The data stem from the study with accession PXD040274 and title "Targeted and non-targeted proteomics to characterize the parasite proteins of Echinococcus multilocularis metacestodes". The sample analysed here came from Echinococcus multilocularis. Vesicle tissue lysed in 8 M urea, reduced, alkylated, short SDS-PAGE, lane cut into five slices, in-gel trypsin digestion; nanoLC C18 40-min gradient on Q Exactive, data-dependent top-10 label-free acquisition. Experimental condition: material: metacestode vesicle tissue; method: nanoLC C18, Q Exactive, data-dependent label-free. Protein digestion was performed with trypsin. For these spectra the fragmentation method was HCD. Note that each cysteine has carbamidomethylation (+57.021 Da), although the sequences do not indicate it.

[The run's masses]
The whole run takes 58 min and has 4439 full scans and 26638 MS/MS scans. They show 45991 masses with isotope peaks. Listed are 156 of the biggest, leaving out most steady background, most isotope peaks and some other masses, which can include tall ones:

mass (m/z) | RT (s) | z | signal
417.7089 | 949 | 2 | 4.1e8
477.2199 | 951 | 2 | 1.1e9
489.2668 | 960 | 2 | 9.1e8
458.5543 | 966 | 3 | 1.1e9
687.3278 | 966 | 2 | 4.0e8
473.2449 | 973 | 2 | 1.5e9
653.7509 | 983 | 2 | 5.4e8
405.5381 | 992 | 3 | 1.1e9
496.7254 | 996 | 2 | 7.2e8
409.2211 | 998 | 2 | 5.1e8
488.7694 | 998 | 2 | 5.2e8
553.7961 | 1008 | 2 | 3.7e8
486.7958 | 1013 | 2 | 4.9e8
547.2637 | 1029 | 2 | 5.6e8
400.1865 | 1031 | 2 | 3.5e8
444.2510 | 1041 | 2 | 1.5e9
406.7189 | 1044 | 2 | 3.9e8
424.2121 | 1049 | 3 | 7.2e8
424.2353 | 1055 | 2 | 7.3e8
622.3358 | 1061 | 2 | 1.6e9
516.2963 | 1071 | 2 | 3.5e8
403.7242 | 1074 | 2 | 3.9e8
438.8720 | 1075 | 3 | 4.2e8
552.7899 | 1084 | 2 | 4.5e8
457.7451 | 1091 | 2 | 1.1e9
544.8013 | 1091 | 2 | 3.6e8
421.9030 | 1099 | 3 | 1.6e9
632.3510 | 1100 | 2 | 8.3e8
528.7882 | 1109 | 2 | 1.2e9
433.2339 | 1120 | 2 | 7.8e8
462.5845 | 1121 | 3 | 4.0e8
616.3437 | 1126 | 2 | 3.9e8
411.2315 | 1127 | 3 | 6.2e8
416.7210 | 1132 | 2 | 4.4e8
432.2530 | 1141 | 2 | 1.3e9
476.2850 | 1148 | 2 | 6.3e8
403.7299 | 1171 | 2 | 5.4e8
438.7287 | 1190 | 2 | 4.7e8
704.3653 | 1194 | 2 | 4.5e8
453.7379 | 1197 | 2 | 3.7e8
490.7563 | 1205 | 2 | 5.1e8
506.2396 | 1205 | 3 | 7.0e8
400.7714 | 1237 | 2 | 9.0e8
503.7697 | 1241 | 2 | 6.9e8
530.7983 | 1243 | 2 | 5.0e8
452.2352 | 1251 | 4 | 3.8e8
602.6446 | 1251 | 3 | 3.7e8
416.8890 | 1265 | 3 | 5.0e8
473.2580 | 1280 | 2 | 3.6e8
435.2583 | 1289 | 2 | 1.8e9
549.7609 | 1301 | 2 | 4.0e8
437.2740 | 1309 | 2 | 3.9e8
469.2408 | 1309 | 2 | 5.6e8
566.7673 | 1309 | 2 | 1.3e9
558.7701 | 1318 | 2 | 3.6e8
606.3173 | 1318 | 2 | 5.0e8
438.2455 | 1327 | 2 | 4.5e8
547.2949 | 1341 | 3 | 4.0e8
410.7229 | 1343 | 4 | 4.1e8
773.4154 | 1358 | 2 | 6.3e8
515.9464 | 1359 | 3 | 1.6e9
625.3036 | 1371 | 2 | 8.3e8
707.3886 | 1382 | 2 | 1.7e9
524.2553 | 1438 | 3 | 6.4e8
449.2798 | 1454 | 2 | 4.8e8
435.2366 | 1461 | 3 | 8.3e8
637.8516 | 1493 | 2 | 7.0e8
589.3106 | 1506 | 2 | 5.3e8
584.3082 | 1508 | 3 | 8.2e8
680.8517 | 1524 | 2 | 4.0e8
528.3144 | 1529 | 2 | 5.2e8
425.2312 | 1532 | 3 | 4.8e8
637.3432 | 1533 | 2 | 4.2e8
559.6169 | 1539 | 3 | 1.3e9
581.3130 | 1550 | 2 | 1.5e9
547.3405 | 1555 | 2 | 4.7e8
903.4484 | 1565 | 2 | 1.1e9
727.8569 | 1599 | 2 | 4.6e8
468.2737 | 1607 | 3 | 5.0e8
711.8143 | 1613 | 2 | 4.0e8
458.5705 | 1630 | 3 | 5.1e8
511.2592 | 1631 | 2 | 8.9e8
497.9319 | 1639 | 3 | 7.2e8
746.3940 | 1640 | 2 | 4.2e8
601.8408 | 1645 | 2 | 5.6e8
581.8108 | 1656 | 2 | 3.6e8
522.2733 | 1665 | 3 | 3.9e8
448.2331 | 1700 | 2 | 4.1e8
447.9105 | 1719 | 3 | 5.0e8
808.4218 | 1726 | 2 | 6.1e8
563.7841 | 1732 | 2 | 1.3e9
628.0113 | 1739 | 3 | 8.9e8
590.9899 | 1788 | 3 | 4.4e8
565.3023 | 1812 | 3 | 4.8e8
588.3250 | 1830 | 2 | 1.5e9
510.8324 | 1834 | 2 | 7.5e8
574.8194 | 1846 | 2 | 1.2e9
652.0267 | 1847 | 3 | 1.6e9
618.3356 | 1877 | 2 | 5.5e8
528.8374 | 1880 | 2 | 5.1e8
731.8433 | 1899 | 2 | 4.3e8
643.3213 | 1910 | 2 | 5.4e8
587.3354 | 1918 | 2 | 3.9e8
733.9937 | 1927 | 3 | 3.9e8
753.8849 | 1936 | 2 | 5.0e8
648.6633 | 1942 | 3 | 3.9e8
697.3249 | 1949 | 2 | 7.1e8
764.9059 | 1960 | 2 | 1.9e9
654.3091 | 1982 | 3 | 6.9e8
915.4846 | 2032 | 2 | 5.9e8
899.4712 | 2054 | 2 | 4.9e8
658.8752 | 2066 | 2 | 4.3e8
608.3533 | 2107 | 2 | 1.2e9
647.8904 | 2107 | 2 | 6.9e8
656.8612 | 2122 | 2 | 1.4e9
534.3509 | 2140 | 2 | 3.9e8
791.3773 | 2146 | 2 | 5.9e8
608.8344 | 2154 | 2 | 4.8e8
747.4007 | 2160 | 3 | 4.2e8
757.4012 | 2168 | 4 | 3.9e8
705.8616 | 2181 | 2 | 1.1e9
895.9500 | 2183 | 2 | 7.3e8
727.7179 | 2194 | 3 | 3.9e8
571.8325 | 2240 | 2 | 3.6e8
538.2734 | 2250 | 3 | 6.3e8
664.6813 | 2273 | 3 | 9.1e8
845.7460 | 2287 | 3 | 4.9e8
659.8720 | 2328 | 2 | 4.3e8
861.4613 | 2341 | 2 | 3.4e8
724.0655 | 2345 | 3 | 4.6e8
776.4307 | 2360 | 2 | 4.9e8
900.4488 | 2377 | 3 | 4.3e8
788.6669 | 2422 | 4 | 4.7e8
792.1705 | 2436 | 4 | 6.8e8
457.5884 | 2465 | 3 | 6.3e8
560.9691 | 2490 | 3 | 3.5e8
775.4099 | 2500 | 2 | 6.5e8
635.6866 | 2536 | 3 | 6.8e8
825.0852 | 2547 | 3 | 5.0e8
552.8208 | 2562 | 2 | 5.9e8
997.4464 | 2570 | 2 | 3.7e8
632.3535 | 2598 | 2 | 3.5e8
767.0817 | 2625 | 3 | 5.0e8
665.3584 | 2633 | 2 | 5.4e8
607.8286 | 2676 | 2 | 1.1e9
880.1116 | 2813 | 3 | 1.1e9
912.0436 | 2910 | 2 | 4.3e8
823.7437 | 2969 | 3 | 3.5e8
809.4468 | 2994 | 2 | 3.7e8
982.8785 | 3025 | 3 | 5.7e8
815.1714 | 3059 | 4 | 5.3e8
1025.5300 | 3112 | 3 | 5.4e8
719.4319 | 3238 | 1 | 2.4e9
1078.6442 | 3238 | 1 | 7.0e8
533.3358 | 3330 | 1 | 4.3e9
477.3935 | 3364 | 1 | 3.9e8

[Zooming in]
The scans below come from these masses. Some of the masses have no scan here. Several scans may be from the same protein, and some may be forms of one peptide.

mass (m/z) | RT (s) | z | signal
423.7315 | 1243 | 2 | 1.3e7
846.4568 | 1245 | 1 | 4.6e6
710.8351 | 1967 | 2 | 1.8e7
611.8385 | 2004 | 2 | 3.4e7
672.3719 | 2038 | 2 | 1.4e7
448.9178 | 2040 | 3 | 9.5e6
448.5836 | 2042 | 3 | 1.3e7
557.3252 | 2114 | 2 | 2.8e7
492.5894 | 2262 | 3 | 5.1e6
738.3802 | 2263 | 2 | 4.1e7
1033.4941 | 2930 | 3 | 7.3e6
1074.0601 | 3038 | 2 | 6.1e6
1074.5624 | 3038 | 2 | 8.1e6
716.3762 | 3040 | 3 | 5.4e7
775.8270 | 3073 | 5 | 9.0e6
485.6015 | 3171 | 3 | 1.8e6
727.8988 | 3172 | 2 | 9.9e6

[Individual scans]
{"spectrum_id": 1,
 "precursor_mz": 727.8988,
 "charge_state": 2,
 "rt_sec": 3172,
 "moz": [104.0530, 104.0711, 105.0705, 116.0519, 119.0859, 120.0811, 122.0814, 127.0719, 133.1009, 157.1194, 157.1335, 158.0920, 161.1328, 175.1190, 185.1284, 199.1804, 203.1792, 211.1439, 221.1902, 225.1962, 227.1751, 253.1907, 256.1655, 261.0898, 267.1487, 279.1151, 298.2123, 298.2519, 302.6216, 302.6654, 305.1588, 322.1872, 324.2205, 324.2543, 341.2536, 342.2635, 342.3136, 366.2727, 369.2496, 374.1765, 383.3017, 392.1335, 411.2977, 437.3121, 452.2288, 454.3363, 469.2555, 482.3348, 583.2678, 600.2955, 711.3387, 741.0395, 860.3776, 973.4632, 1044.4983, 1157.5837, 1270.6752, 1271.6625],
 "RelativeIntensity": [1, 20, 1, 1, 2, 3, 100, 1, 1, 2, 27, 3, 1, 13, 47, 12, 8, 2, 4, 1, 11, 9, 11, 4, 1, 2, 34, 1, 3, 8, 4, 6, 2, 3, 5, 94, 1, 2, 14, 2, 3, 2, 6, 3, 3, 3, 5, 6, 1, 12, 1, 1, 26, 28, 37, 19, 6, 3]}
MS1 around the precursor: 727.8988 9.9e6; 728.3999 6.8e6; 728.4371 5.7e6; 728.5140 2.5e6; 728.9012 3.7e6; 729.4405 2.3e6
Ion assignments: {"175.1190": "y1", "322.1872": "y2", "469.2555": "y3", "600.2955": "y4", "860.3776": "y6", "973.4632": "y7", "1044.4983": "y8", "1157.5837": "y9", "1270.6752": "y10", "185.1284": "b2", "298.2123": "b3", "411.2977": "b4", "482.3348": "b5", "158.0920": "y1-17", "305.1588": "y2-17", "452.2288": "y3-17", "583.2678": "y4-17", "157.1335": "a2", "383.3017": "a4", "454.3363": "a5", "199.1804": "int. LL-28", "227.1751": "int. LL", "261.0898": "int. ME", "279.1151": "int. MF", "374.1765": "int. LME", "392.1335": "int. MEM", "104.0530": "imm M", "120.0811": "imm F"}
Candidates, best first:
* ALLLALMEMFFR (prob. 99%)
From: 26S proteasome non-ATPase regulatory subunit 13 (EmuJ_001148200, A0A068YGJ1)

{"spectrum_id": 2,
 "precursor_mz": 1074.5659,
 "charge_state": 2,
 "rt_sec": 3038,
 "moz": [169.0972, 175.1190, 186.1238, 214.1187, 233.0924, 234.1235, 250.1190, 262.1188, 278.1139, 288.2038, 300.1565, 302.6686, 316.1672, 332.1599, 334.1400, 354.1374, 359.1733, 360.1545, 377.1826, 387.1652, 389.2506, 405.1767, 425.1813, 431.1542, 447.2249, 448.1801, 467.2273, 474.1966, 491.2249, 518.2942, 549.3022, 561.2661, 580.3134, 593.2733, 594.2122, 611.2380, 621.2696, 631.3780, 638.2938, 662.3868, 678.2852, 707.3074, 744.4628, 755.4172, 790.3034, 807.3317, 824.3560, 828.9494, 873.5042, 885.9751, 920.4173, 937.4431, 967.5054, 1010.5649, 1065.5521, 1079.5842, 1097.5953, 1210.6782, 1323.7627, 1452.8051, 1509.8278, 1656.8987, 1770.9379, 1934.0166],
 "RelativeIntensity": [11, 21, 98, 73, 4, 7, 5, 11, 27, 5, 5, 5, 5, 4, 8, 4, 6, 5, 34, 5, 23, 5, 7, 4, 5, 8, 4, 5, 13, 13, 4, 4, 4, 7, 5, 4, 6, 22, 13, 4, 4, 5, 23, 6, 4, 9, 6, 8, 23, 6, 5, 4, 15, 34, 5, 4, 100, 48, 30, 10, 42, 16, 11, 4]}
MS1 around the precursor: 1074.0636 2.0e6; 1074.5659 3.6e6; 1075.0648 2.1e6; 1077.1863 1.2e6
Ion assignments: {"175.1190": "y1", "288.2038": "y2", "389.2506": "y3", "518.2942": "y4", "631.3780": "y5", "744.4628": "y6", "873.5042": "y7", "1010.5649": "y8", "1097.5953": "y9", "549.3022": "y9^2+", "1210.6782": "y10", "1323.7627": "y11", "662.3868": "y11^2+", "1452.8051": "y12", "1509.8278": "y13", "755.4172": "y13^2+", "1656.8987": "y14", "828.9494": "y14^2+", "1770.9379": "y15", "885.9751": "y15^2+", "1934.0166": "y16", "967.5054": "y16^2+", "214.1187": "b2", "377.1826": "b3", "491.2249": "b4", "638.2938": "b5", "824.3560": "b7", "937.4431": "b8", "1079.5842": "y9-18", "359.1733": "b3-18", "360.1545": "b3-17", "474.1966": "b4-17", "621.2696": "b5-17", "678.2852": "b6-17", "807.3317": "b7-17", "920.4173": "b8-17", "186.1238": "a2", "1065.5521": "prec-17^2+", "234.1235": "int. NF-28", "250.1190": "int. YN-28", "262.1188": "int. NF", "278.1139": "int. YN", "300.1565": "int. GEL", "334.1400": "int. FGE", "425.1813": "int. YNF", "447.2249": "int. FGEL", "448.1801": "int. NFGE", "467.2273": "int. ISHE"}
Candidates, best first:
* NVYNFGELISHEILETLR with an M+1 precursor (prob. 99%)
From: 26S proteasome non-ATPase regulatory subunit 13 (EmuJ_001148200, A0A068YGJ1)

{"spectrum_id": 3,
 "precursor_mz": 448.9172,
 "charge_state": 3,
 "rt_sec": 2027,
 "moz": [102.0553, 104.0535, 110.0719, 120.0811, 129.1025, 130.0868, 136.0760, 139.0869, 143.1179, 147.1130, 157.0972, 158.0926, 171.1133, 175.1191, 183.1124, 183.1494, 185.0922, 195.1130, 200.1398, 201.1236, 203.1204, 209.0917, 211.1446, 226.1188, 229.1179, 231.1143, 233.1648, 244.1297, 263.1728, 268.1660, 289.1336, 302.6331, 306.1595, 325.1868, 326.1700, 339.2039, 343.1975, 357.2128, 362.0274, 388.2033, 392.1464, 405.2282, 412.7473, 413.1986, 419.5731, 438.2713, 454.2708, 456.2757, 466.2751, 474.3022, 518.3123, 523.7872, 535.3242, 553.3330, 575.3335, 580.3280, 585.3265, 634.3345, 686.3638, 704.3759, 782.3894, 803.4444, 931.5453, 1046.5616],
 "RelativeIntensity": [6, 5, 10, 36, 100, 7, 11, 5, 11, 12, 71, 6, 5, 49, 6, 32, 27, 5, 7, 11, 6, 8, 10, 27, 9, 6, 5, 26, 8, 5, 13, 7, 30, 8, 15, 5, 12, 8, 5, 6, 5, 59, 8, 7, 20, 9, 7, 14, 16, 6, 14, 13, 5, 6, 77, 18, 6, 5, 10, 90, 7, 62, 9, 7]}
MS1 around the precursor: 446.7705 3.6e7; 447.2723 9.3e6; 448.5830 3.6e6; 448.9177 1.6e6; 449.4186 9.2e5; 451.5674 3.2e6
Ion assignments: {"175.1191": "y1", "306.1595": "y2", "405.2282": "y3", "203.1204": "y3^2+", "518.3123": "y4", "575.3335": "y5", "704.3759": "y6", "803.4444": "y7", "931.5453": "y8", "466.2751": "y8^2+", "1046.5616": "y9", "523.7872": "y9^2+", "580.3280": "y10^2+", "419.5731": "y11^3+", "185.0922": "b2", "413.1986": "b4", "158.0926": "y1-17", "289.1336": "y2-17", "388.2033": "y3-17", "686.3638": "y6-18", "157.0972": "a2", "143.1179": "int. GI-28", "171.1133": "int. GI", "183.1494": "int. PL-28", "201.1236": "int. LD-28", "211.1446": "int. PL", "229.1179": "int. LD", "231.1143": "int. VM", "244.1297": "int. DK", "326.1700": "int. PLD", "343.1975": "int. DKV", "357.2128": "int. LDK", "553.3330": "int. PLDKV", "102.0553": "imm E", "104.0535": "imm M"}
Candidates, best first:
* SPLDKVEGIVMR with an M+1 precursor (prob. 99%)
From: 26S proteasome non-ATPase regulatory subunit 13 (EmuJ_001148200, A0A068YGJ1)

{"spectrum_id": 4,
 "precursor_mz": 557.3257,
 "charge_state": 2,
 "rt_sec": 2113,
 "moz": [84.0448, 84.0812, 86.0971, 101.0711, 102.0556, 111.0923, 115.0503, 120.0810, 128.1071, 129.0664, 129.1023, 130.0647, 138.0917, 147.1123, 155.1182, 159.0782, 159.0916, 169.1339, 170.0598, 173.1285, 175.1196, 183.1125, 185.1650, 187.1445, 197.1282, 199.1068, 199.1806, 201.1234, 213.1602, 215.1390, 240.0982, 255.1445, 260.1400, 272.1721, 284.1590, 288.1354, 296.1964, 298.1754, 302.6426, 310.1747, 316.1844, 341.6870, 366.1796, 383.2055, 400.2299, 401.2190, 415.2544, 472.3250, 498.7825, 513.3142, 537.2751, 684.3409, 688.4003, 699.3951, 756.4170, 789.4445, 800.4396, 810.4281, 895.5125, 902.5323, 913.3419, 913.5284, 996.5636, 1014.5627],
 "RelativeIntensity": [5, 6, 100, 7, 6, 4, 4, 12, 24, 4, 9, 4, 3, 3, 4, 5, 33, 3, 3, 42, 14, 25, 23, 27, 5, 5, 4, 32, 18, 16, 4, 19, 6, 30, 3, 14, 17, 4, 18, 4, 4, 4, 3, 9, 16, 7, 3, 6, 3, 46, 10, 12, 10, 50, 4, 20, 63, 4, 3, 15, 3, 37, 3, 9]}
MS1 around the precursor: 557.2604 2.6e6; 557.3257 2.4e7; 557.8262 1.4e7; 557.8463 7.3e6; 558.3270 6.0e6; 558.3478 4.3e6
Ion assignments: {"175.1196": "y1", "272.1721": "y2", "400.2299": "y3", "513.3142": "y4", "699.3951": "y5", "800.4396": "y6", "913.5284": "y7", "1014.5627": "y8", "201.1234": "b2", "415.2544": "b4", "255.1445": "y2-17", "383.2055": "y3-17", "341.6870": "y5-17^2+", "895.5125": "y7-18", "996.5636": "y8-18", "498.7825": "y8-18^2+", "183.1125": "b2-18", "296.1964": "b3-18", "173.1285": "a2", "187.1445": "int. TL-28", "197.1282": "int. TL-18", "215.1390": "int. TL", "260.1400": "int. TW-28", "288.1354": "int. TW", "298.1754": "int. TLT-18", "316.1844": "int. TLT", "401.2190": "int. LTW", "84.0448": "imm Q-17", "86.0971": "imm L/I", "101.0711": "imm Q", "159.0916": "imm W"}
Candidates, best first:
* VTLTWLQPR (prob. 99%)
From: 26S proteasome non-ATPase regulatory subunit 13 (EmuJ_001148200, A0A068YGJ1)

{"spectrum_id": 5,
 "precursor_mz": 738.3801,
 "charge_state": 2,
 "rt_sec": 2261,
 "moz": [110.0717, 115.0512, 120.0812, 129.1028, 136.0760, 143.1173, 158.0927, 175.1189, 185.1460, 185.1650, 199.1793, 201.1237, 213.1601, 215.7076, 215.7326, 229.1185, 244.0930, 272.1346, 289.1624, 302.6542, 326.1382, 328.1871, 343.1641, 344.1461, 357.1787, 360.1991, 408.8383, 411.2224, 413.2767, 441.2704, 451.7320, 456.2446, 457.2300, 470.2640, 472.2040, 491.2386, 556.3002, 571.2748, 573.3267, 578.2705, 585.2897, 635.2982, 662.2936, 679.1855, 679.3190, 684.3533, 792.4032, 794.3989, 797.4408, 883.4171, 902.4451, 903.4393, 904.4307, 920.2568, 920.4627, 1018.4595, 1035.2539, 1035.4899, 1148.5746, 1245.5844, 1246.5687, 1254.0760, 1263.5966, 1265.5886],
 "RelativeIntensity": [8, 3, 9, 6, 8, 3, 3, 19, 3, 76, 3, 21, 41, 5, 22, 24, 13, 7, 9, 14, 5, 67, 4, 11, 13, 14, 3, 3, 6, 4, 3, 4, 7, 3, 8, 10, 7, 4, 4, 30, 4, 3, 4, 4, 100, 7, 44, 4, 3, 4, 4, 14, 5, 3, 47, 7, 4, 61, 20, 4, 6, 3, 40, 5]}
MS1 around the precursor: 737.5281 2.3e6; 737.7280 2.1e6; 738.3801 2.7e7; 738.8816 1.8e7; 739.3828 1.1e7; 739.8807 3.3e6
Ion assignments: {"175.1189": "y1", "289.1624": "y2", "360.1991": "y3", "491.2386": "y4", "578.2705": "y5", "679.3190": "y6", "792.4032": "y7", "920.4627": "y8", "1035.4899": "y9", "1148.5746": "y10", "1263.5966": "y11", "213.1601": "b2", "328.1871": "b3", "441.2704": "b4", "556.3002": "b5", "684.3533": "b6", "797.4408": "b7", "158.0927": "y1-17", "272.1346": "y2-17", "662.2936": "y6-17", "902.4451": "y8-18", "903.4393": "y8-17", "451.7320": "y8-18^2+", "1018.4595": "y9-17", "1245.5844": "y11-18", "1246.5687": "y11-17", "185.1650": "a2", "413.2767": "a4", "201.1237": "int. LD-28", "229.1185": "int. LD", "244.0930": "int. DQ", "344.1461": "int. DLD", "357.1787": "int. LDQ", "457.2300": "int. LDLD", "470.2640": "int. LDQI", "472.2040": "int. DLDQ"}
Candidates, best first:
* VLDLDQITSMANR (prob. 99%)
From: 26S proteasome non-ATPase regulatory subunit 13 (EmuJ_001148200, A0A068YGJ1)

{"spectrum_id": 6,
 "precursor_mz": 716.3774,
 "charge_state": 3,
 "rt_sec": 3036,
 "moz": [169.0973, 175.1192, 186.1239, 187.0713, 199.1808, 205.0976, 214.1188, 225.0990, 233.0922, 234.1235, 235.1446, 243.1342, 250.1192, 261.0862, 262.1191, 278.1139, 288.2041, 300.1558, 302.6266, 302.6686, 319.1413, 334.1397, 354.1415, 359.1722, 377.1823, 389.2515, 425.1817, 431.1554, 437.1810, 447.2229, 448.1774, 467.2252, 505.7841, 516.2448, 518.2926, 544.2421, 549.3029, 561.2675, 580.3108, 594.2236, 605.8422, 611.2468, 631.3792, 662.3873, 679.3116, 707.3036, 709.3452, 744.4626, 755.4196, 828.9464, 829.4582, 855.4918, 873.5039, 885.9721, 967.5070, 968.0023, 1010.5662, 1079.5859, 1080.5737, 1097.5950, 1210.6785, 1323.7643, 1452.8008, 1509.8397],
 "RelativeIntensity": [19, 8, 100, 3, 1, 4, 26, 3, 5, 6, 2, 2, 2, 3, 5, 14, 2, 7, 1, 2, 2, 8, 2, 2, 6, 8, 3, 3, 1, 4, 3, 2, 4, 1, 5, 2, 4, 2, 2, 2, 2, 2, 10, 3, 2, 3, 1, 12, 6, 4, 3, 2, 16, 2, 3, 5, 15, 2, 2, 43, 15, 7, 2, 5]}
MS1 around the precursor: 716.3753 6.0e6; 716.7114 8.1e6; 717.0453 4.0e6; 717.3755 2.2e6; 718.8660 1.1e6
Ion assignments: {"175.1192": "y1", "288.2041": "y2", "389.2515": "y3", "518.2926": "y4", "631.3792": "y5", "744.4626": "y6", "873.5039": "y7", "1010.5662": "y8", "505.7841": "y8^2+", "1097.5950": "y9", "549.3029": "y9^2+", "1210.6785": "y10", "605.8422": "y10^2+", "1323.7643": "y11", "662.3873": "y11^2+", "1452.8008": "y12", "1509.8397": "y13", "755.4196": "y13^2+", "828.9464": "y14^2+", "885.9721": "y15^2+", "967.5070": "y16^2+", "214.1188": "b2", "377.1823": "b3", "855.4918": "y7-18", "1079.5859": "y9-18", "1080.5737": "y9-17", "359.1722": "b3-18", "186.1239": "a2", "187.0713": "int. GE", "205.0976": "int. FG", "225.0990": "int. SH", "234.1235": "int. NF-28", "243.1342": "int. EL", "250.1192": "int. YN-28", "262.1191": "int. NF", "278.1139": "int. YN", "300.1558": "int. GEL", "319.1413": "int. NFG", "334.1397": "int. FGE", "354.1415": "int. SHE", "425.1817": "int. YNF", "447.2229": "int. FGEL", "467.2252": "int. ISHE", "968.0023": "y16^2+ M+1"}
Candidates, best first:
* NVYNFGELISHEILETLR (prob. 99%)
From: 26S proteasome non-ATPase regulatory subunit 13 (EmuJ_001148200, A0A068YGJ1)

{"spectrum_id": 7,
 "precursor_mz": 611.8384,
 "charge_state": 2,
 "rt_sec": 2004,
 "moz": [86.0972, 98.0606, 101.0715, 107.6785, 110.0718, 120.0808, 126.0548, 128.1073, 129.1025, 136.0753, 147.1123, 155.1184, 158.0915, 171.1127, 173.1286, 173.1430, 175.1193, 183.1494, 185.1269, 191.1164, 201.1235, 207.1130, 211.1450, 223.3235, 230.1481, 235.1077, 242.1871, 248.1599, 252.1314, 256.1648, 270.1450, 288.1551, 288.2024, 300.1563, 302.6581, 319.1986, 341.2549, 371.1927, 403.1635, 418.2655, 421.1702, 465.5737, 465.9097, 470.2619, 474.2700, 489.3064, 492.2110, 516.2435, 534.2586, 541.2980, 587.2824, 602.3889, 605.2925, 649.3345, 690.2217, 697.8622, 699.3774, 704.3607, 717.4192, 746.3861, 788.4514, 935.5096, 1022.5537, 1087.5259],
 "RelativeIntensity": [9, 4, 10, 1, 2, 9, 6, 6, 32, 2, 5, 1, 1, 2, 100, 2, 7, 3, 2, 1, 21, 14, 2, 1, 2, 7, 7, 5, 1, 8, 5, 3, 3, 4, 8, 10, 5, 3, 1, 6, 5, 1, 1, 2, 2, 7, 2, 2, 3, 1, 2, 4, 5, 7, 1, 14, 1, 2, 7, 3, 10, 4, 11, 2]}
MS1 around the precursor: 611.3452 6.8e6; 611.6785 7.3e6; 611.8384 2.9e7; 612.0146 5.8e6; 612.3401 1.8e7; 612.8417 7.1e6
Ion assignments: {"147.1123": "y1", "248.1599": "y2", "319.1986": "y3", "418.2655": "y4", "489.3064": "y5", "602.3889": "y6", "717.4192": "y7", "788.4514": "y8", "935.5096": "y9", "1022.5537": "y10", "201.1235": "b2", "288.1551": "b3", "129.1025": "y1-18", "230.1481": "y2-18", "270.1450": "b3-18", "173.1286": "a2", "171.1127": "int. AV", "185.1269": "int. IA", "207.1130": "int. SF-28", "235.1077": "int. SF", "300.1563": "int. ADI", "371.1927": "int. ADIA", "421.1702": "int. SFAD", "86.0972": "imm L/I", "120.0808": "imm F"}
Candidates, best first:
* TVSFADIAVATK (prob. 99%)
From: 26S proteasome non-ATPase regulatory subunit 13 (EmuJ_001148200, A0A068YGJ1)

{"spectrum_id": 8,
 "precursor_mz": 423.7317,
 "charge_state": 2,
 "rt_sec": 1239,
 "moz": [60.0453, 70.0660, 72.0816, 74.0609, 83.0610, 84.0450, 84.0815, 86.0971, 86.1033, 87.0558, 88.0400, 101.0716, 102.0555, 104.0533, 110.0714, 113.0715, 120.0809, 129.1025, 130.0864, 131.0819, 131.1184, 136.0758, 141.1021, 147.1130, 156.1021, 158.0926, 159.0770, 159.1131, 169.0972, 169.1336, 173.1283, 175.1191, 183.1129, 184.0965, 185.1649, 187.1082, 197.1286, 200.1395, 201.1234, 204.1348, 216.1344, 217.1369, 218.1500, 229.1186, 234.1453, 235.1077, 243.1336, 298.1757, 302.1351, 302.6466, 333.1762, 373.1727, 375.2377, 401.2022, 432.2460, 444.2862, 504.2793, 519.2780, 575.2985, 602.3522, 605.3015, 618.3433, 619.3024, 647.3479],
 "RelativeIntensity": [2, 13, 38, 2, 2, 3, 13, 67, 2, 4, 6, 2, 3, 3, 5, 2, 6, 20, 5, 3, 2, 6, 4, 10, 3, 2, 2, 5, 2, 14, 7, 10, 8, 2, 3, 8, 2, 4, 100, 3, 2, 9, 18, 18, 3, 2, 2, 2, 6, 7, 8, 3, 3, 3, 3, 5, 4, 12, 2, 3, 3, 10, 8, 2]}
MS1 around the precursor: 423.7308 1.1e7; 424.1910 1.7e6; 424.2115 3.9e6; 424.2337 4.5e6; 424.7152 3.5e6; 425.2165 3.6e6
Ion assignments: {"147.1130": "y1", "218.1500": "y2", "333.1762": "y3", "432.2460": "y4", "519.2780": "y5", "618.3433": "y6", "229.1186": "b2", "129.1025": "y1-18", "130.0864": "y1-17", "200.1395": "y2-18", "88.0400": "a1", "201.1234": "a2", "159.1131": "int. VS-28", "169.0972": "int. VS-18", "187.1082": "int. VS", "302.1351": "int. SVD", "373.1727": "int. SVDA", "401.2022": "int. VSVD", "60.0453": "imm S", "72.0816": "imm V", "84.0815": "imm K-17", "86.0971": "imm L/I"}
Candidates, best first:
* DLVSVDAK (prob. 99%)
From: 26S proteasome non-ATPase regulatory subunit 13 (EmuJ_001148200, A0A068YGJ1)

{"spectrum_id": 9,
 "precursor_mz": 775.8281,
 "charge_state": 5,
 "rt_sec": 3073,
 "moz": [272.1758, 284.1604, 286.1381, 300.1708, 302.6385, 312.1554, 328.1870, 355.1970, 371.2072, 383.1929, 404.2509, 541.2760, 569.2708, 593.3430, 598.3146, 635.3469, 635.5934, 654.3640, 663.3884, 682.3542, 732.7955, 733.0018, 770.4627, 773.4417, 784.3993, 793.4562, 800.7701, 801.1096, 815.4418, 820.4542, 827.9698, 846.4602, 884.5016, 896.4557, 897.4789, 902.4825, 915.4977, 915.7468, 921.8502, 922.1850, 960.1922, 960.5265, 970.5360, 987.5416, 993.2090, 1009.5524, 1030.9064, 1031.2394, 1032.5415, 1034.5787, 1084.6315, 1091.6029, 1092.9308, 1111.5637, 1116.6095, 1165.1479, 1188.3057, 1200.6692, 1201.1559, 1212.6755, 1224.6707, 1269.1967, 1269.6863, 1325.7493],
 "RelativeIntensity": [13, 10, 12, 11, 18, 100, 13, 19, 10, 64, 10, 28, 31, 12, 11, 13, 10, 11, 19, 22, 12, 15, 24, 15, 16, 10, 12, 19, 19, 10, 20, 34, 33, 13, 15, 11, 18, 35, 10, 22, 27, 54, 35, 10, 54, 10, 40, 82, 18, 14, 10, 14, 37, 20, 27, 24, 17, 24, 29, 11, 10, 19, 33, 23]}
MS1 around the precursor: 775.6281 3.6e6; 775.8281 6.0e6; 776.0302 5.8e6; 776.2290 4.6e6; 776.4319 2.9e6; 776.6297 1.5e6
Ion assignments: {"404.2509": "y4", "815.4418": "y7", "1084.6315": "y9", "1212.6755": "y10", "1325.7493": "y11", "663.3884": "y11^2+", "770.4627": "y13^2+", "827.9698": "y14^2+", "884.5016": "y15^2+", "970.5360": "y17^2+", "1034.5787": "y18^2+", "1091.6029": "y19^2+", "1165.1479": "y20^2+", "1200.6692": "y21^2+", "800.7701": "y21^3+", "1269.1967": "y22^2+", "846.4602": "y22^3+", "921.8502": "y24^3+", "960.1922": "y25^3+", "993.2090": "y26^3+", "1030.9064": "y27^3+", "1092.9308": "y28^3+", "1116.6095": "y29^3+", "598.3146": "b6", "784.3993": "b7", "897.4789": "b8", "1111.5637": "b10", "1224.6707": "b11", "987.5416": "b18-18^2+", "272.1758": "int. WL-28", "286.1381": "int. DVA", "300.1708": "int. WL", "312.1554": "int. PDV", "328.1870": "int. LVD", "371.2072": "int. AWL", "383.1929": "int. PDVA", "569.2708": "int. PDVAW", "682.3542": "int. PDVAWL", "801.1096": "y21^3+ M+1", "922.1850": "y24^3+ M+1", "960.5265": "y25^3+ M+1", "1031.2394": "y27^3+ M+1"}
Candidates, best first:
* SKPDVAWLVDLLHAFNKGDLDTILQLRPQWSAVK with an M+1 precursor (prob. 99%)
From: 26S proteasome non-ATPase regulatory subunit 13 (EmuJ_001148200, A0A068YGJ1)

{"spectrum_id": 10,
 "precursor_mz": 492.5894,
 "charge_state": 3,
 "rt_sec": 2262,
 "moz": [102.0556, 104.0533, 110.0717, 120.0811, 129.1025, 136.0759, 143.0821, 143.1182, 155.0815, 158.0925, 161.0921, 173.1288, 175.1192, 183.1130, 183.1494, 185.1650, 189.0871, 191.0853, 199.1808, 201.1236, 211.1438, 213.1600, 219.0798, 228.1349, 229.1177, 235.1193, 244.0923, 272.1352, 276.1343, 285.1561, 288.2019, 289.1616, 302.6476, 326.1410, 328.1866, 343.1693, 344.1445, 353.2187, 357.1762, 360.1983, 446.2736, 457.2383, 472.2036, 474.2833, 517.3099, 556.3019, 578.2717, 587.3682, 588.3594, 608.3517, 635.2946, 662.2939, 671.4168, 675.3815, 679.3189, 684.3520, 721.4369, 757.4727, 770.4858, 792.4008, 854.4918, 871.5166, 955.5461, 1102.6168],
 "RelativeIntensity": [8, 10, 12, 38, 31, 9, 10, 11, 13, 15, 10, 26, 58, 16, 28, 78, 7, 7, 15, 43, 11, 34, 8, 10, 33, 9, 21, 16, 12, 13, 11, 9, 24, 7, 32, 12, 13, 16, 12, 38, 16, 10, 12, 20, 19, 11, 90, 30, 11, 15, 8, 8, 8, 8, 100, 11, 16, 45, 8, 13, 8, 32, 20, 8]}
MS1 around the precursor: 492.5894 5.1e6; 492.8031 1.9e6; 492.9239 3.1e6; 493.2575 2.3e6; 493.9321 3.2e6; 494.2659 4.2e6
The same neutral mass as scan 5, in a different charge state and at about the same time. The peaks in common include scan 5's b5, b6, y1, y2, y3, y5, y6 and y7.
Ion assignments: {"175.1192": "y1", "289.1616": "y2", "360.1983": "y3", "578.2717": "y5", "679.3189": "y6", "792.4008": "y7", "213.1600": "b2", "328.1866": "b3", "556.3019": "b5", "684.3520": "b6", "158.0925": "y1-17", "272.1352": "y2-17", "343.1693": "y3-17", "662.2939": "y6-17", "185.1650": "a2", "161.0921": "int. TS-28", "189.0871": "int. TS", "191.0853": "int. SM-28", "201.1236": "int. LD-28", "219.0798": "int. SM", "229.1177": "int. LD", "244.0923": "int. DQ", "344.1445": "int. DLD", "357.1762": "int. LDQ", "472.2036": "int. DLDQ", "104.0533": "imm M"}
Candidates, best first:
* VLDLDQITSMANR (prob. 99%)
From: 26S proteasome non-ATPase regulatory subunit 13 (EmuJ_001148200, A0A068YGJ1)

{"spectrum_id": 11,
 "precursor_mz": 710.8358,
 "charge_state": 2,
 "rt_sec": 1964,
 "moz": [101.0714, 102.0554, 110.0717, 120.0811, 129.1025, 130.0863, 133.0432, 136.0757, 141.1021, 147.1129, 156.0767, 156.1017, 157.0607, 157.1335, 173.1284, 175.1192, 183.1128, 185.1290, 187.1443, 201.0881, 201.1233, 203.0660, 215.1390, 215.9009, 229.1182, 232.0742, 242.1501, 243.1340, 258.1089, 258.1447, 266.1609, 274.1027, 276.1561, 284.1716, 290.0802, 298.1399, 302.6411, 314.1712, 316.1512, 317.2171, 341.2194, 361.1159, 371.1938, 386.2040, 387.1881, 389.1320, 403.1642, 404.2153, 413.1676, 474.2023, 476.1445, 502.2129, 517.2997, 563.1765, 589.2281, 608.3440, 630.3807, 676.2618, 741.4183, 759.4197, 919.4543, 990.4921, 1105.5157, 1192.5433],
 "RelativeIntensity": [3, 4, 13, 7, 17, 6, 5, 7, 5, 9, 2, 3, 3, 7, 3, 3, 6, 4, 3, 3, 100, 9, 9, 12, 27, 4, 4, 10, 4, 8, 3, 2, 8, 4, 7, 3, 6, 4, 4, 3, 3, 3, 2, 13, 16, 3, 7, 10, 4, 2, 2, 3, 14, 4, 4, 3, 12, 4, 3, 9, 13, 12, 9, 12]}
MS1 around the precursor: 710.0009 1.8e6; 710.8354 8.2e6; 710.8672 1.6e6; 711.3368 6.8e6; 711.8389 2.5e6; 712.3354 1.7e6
Ion assignments: {"147.1129": "y1", "276.1561": "y2", "404.2153": "y3", "517.2997": "y4", "630.3807": "y5", "759.4197": "y6", "919.4543": "y7", "990.4921": "y8", "1105.5157": "y9", "1192.5433": "y10", "229.1182": "b2", "316.1512": "b3", "502.2129": "b5", "129.1025": "y1-18", "130.0863": "y1-17", "258.1447": "y2-18", "386.2040": "y3-18", "387.1881": "y3-17", "741.4183": "y6-18", "298.1399": "b3-18", "413.1676": "b4-18", "201.1233": "a2", "203.0660": "int. SD", "215.1390": "int. EL-28", "232.0742": "int. AC", "242.1501": "int. LQ", "243.1340": "int. EL", "258.1089": "int. QE", "274.1027": "int. SDA", "290.0802": "int. CE", "361.1159": "int. ACE", "371.1938": "int. LQE", "403.1642": "int. CEL", "474.2023": "int. ACEL", "476.1445": "int. DACE", "101.0714": "imm Q", "102.0554": "imm E", "133.0432": "imm C(cam)"}
Candidates, best first:
* DLSDACELLQEK (prob. 99%)
From: 26S proteasome non-ATPase regulatory subunit 13 (EmuJ_001148200, A0A068YGJ1)

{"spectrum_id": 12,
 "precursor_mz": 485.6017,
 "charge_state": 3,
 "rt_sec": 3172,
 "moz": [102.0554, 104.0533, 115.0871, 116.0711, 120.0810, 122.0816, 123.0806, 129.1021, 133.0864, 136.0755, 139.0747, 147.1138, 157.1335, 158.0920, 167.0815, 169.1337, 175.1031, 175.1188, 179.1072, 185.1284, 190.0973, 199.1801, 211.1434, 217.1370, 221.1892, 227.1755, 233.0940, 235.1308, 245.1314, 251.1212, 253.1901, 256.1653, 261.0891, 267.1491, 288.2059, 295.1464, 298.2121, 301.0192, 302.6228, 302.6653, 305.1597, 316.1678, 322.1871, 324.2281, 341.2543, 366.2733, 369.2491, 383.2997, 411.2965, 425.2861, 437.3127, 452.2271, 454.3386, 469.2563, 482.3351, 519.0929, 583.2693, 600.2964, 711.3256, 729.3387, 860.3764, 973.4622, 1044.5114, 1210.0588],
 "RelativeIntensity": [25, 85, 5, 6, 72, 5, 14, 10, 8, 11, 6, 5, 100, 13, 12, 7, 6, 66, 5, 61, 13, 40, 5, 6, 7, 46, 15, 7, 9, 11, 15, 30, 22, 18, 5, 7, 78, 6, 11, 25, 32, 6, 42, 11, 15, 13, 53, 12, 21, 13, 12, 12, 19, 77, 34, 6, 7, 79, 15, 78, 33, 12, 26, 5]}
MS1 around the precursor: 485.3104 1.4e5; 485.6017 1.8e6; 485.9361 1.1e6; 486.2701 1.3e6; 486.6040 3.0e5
Same neutral mass as scan 1, at another charge and at about the same time. Shared peaks include scan 1's b4, b5, y1, y2, y3, y4, y6 and y7.
Ion assignments: {"175.1188": "y1", "322.1871": "y2", "469.2563": "y3", "235.1308": "y3^2+", "600.2964": "y4", "729.3387": "y5", "860.3764": "y6", "973.4622": "y7", "185.1284": "b2", "298.2121": "b3", "411.2965": "b4", "482.3351": "b5", "158.0920": "y1-17", "305.1597": "y2-17", "452.2271": "y3-17", "583.2693": "y4-17", "711.3256": "y5-18", "157.1335": "a2", "383.2997": "a4", "454.3386": "a5", "199.1801": "int. LL-28", "217.1370": "int. LM-28", "227.1755": "int. LL", "233.0940": "int. ME-28", "245.1314": "int. LM", "261.0891": "int. ME", "267.1491": "int. FF-28", "295.1464": "int. FF", "316.1678": "int. ALM", "102.0554": "imm E", "104.0533": "imm M", "120.0810": "imm F"}
Candidates, best first:
* ALLLALMEMFFR (prob. 99%)
From: 26S proteasome non-ATPase regulatory subunit 13 (EmuJ_001148200, A0A068YGJ1)

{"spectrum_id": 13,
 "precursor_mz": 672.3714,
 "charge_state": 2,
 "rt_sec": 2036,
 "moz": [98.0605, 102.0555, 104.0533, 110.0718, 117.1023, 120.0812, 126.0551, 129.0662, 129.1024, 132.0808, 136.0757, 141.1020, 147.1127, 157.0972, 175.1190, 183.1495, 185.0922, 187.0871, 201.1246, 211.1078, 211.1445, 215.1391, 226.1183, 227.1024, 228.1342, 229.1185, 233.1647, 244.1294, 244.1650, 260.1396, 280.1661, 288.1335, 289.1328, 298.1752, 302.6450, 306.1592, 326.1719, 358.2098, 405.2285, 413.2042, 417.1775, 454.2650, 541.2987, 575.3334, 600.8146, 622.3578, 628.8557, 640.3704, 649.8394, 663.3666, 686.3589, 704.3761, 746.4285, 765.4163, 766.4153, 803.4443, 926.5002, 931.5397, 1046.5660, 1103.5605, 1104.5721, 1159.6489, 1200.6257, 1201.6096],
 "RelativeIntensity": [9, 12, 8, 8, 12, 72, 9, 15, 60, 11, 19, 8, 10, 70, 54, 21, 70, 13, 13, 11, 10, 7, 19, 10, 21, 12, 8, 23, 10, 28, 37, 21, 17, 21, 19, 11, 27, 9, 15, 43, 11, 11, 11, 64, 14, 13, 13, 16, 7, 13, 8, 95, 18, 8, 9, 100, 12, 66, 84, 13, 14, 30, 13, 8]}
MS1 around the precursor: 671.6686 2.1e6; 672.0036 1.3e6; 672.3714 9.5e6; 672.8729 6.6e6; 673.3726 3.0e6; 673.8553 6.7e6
Ion assignments: {"175.1190": "y1", "306.1592": "y2", "405.2285": "y3", "575.3334": "y5", "704.3761": "y6", "803.4443": "y7", "931.5397": "y8", "1046.5660": "y9", "1159.6489": "y10", "628.8557": "y11^2+", "185.0922": "b2", "298.1752": "b3", "413.2042": "b4", "541.2987": "b5", "640.3704": "b6", "289.1328": "y2-17", "686.3589": "y6-18", "280.1661": "b3-18", "622.3578": "b6-18", "157.0972": "a2", "663.3666": "prec-18^2+", "183.1495": "int. PL-28", "201.1246": "int. LD-28", "211.1445": "int. PL", "229.1185": "int. LD", "244.1294": "int. DK", "326.1719": "int. PLD", "454.2650": "int. PLDK", "102.0555": "imm E", "104.0533": "imm M"}
Candidates, best first:
* SPLDKVEGIVMR (prob. 99%)
From: 26S proteasome non-ATPase regulatory subunit 13 (EmuJ_001148200, A0A068YGJ1)

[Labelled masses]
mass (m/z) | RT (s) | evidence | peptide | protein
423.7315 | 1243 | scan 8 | DLVSVDAK | 26S proteasome non-ATPase regulatory subunit 13 (A0A068YGJ1)
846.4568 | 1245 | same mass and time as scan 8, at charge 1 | DLVSVDAK | 26S proteasome non-ATPase regulatory subunit 13 (A0A068YGJ1)
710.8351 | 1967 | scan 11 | DLSDACELLQEK | 26S proteasome non-ATPase regulatory subunit 13 (A0A068YGJ1)
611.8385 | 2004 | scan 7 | TVSFADIAVATK | 26S proteasome non-ATPase regulatory subunit 13 (A0A068YGJ1)
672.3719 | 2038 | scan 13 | SPLDKVEGIVMR | 26S proteasome non-ATPase regulatory subunit 13 (A0A068YGJ1)
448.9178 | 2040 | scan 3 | SPLDKVEGIVMR with an M+1 precursor | 26S proteasome non-ATPase regulatory subunit 13 (A0A068YGJ1)
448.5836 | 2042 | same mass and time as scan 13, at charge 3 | SPLDKVEGIVMR | 26S proteasome non-ATPase regulatory subunit 13 (A0A068YGJ1)
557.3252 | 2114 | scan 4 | VTLTWLQPR | 26S proteasome non-ATPase regulatory subunit 13 (A0A068YGJ1)
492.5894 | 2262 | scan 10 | VLDLDQITSMANR | 26S proteasome non-ATPase regulatory subunit 13 (A0A068YGJ1)
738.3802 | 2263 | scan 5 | VLDLDQITSMANR | 26S proteasome non-ATPase regulatory subunit 13 (A0A068YGJ1)
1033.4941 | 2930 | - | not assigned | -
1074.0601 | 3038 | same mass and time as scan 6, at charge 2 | NVYNFGELISHEILETLR | 26S proteasome non-ATPase regulatory subunit 13 (A0A068YGJ1)
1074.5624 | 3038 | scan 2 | NVYNFGELISHEILETLR with an M+1 precursor | 26S proteasome non-ATPase regulatory subunit 13 (A0A068YGJ1)
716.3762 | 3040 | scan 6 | NVYNFGELISHEILETLR | 26S proteasome non-ATPase regulatory subunit 13 (A0A068YGJ1)
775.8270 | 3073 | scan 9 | SKPDVAWLVDLLHAFNKGDLDTILQLRPQWSAVK with an M+1 precursor | 26S proteasome non-ATPase regulatory subunit 13 (A0A068YGJ1)
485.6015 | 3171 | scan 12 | ALLLALMEMFFR | 26S proteasome non-ATPase regulatory subunit 13 (A0A068YGJ1)
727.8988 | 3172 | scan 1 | ALLLALMEMFFR | 26S proteasome non-ATPase regulatory subunit 13 (A0A068YGJ1)

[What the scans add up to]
- Scans 1, 2, 3, 4, 5, 6, 7, 8, 9, 10, 11, 12 and 13: 9 peptides of 26S proteasome non-ATPase regulatory subunit 13 (EmuJ_001148200, A0A068YGJ1). These scans cover residues 140-215, 222-245, 263-284 and 297-304 of its 308 residues.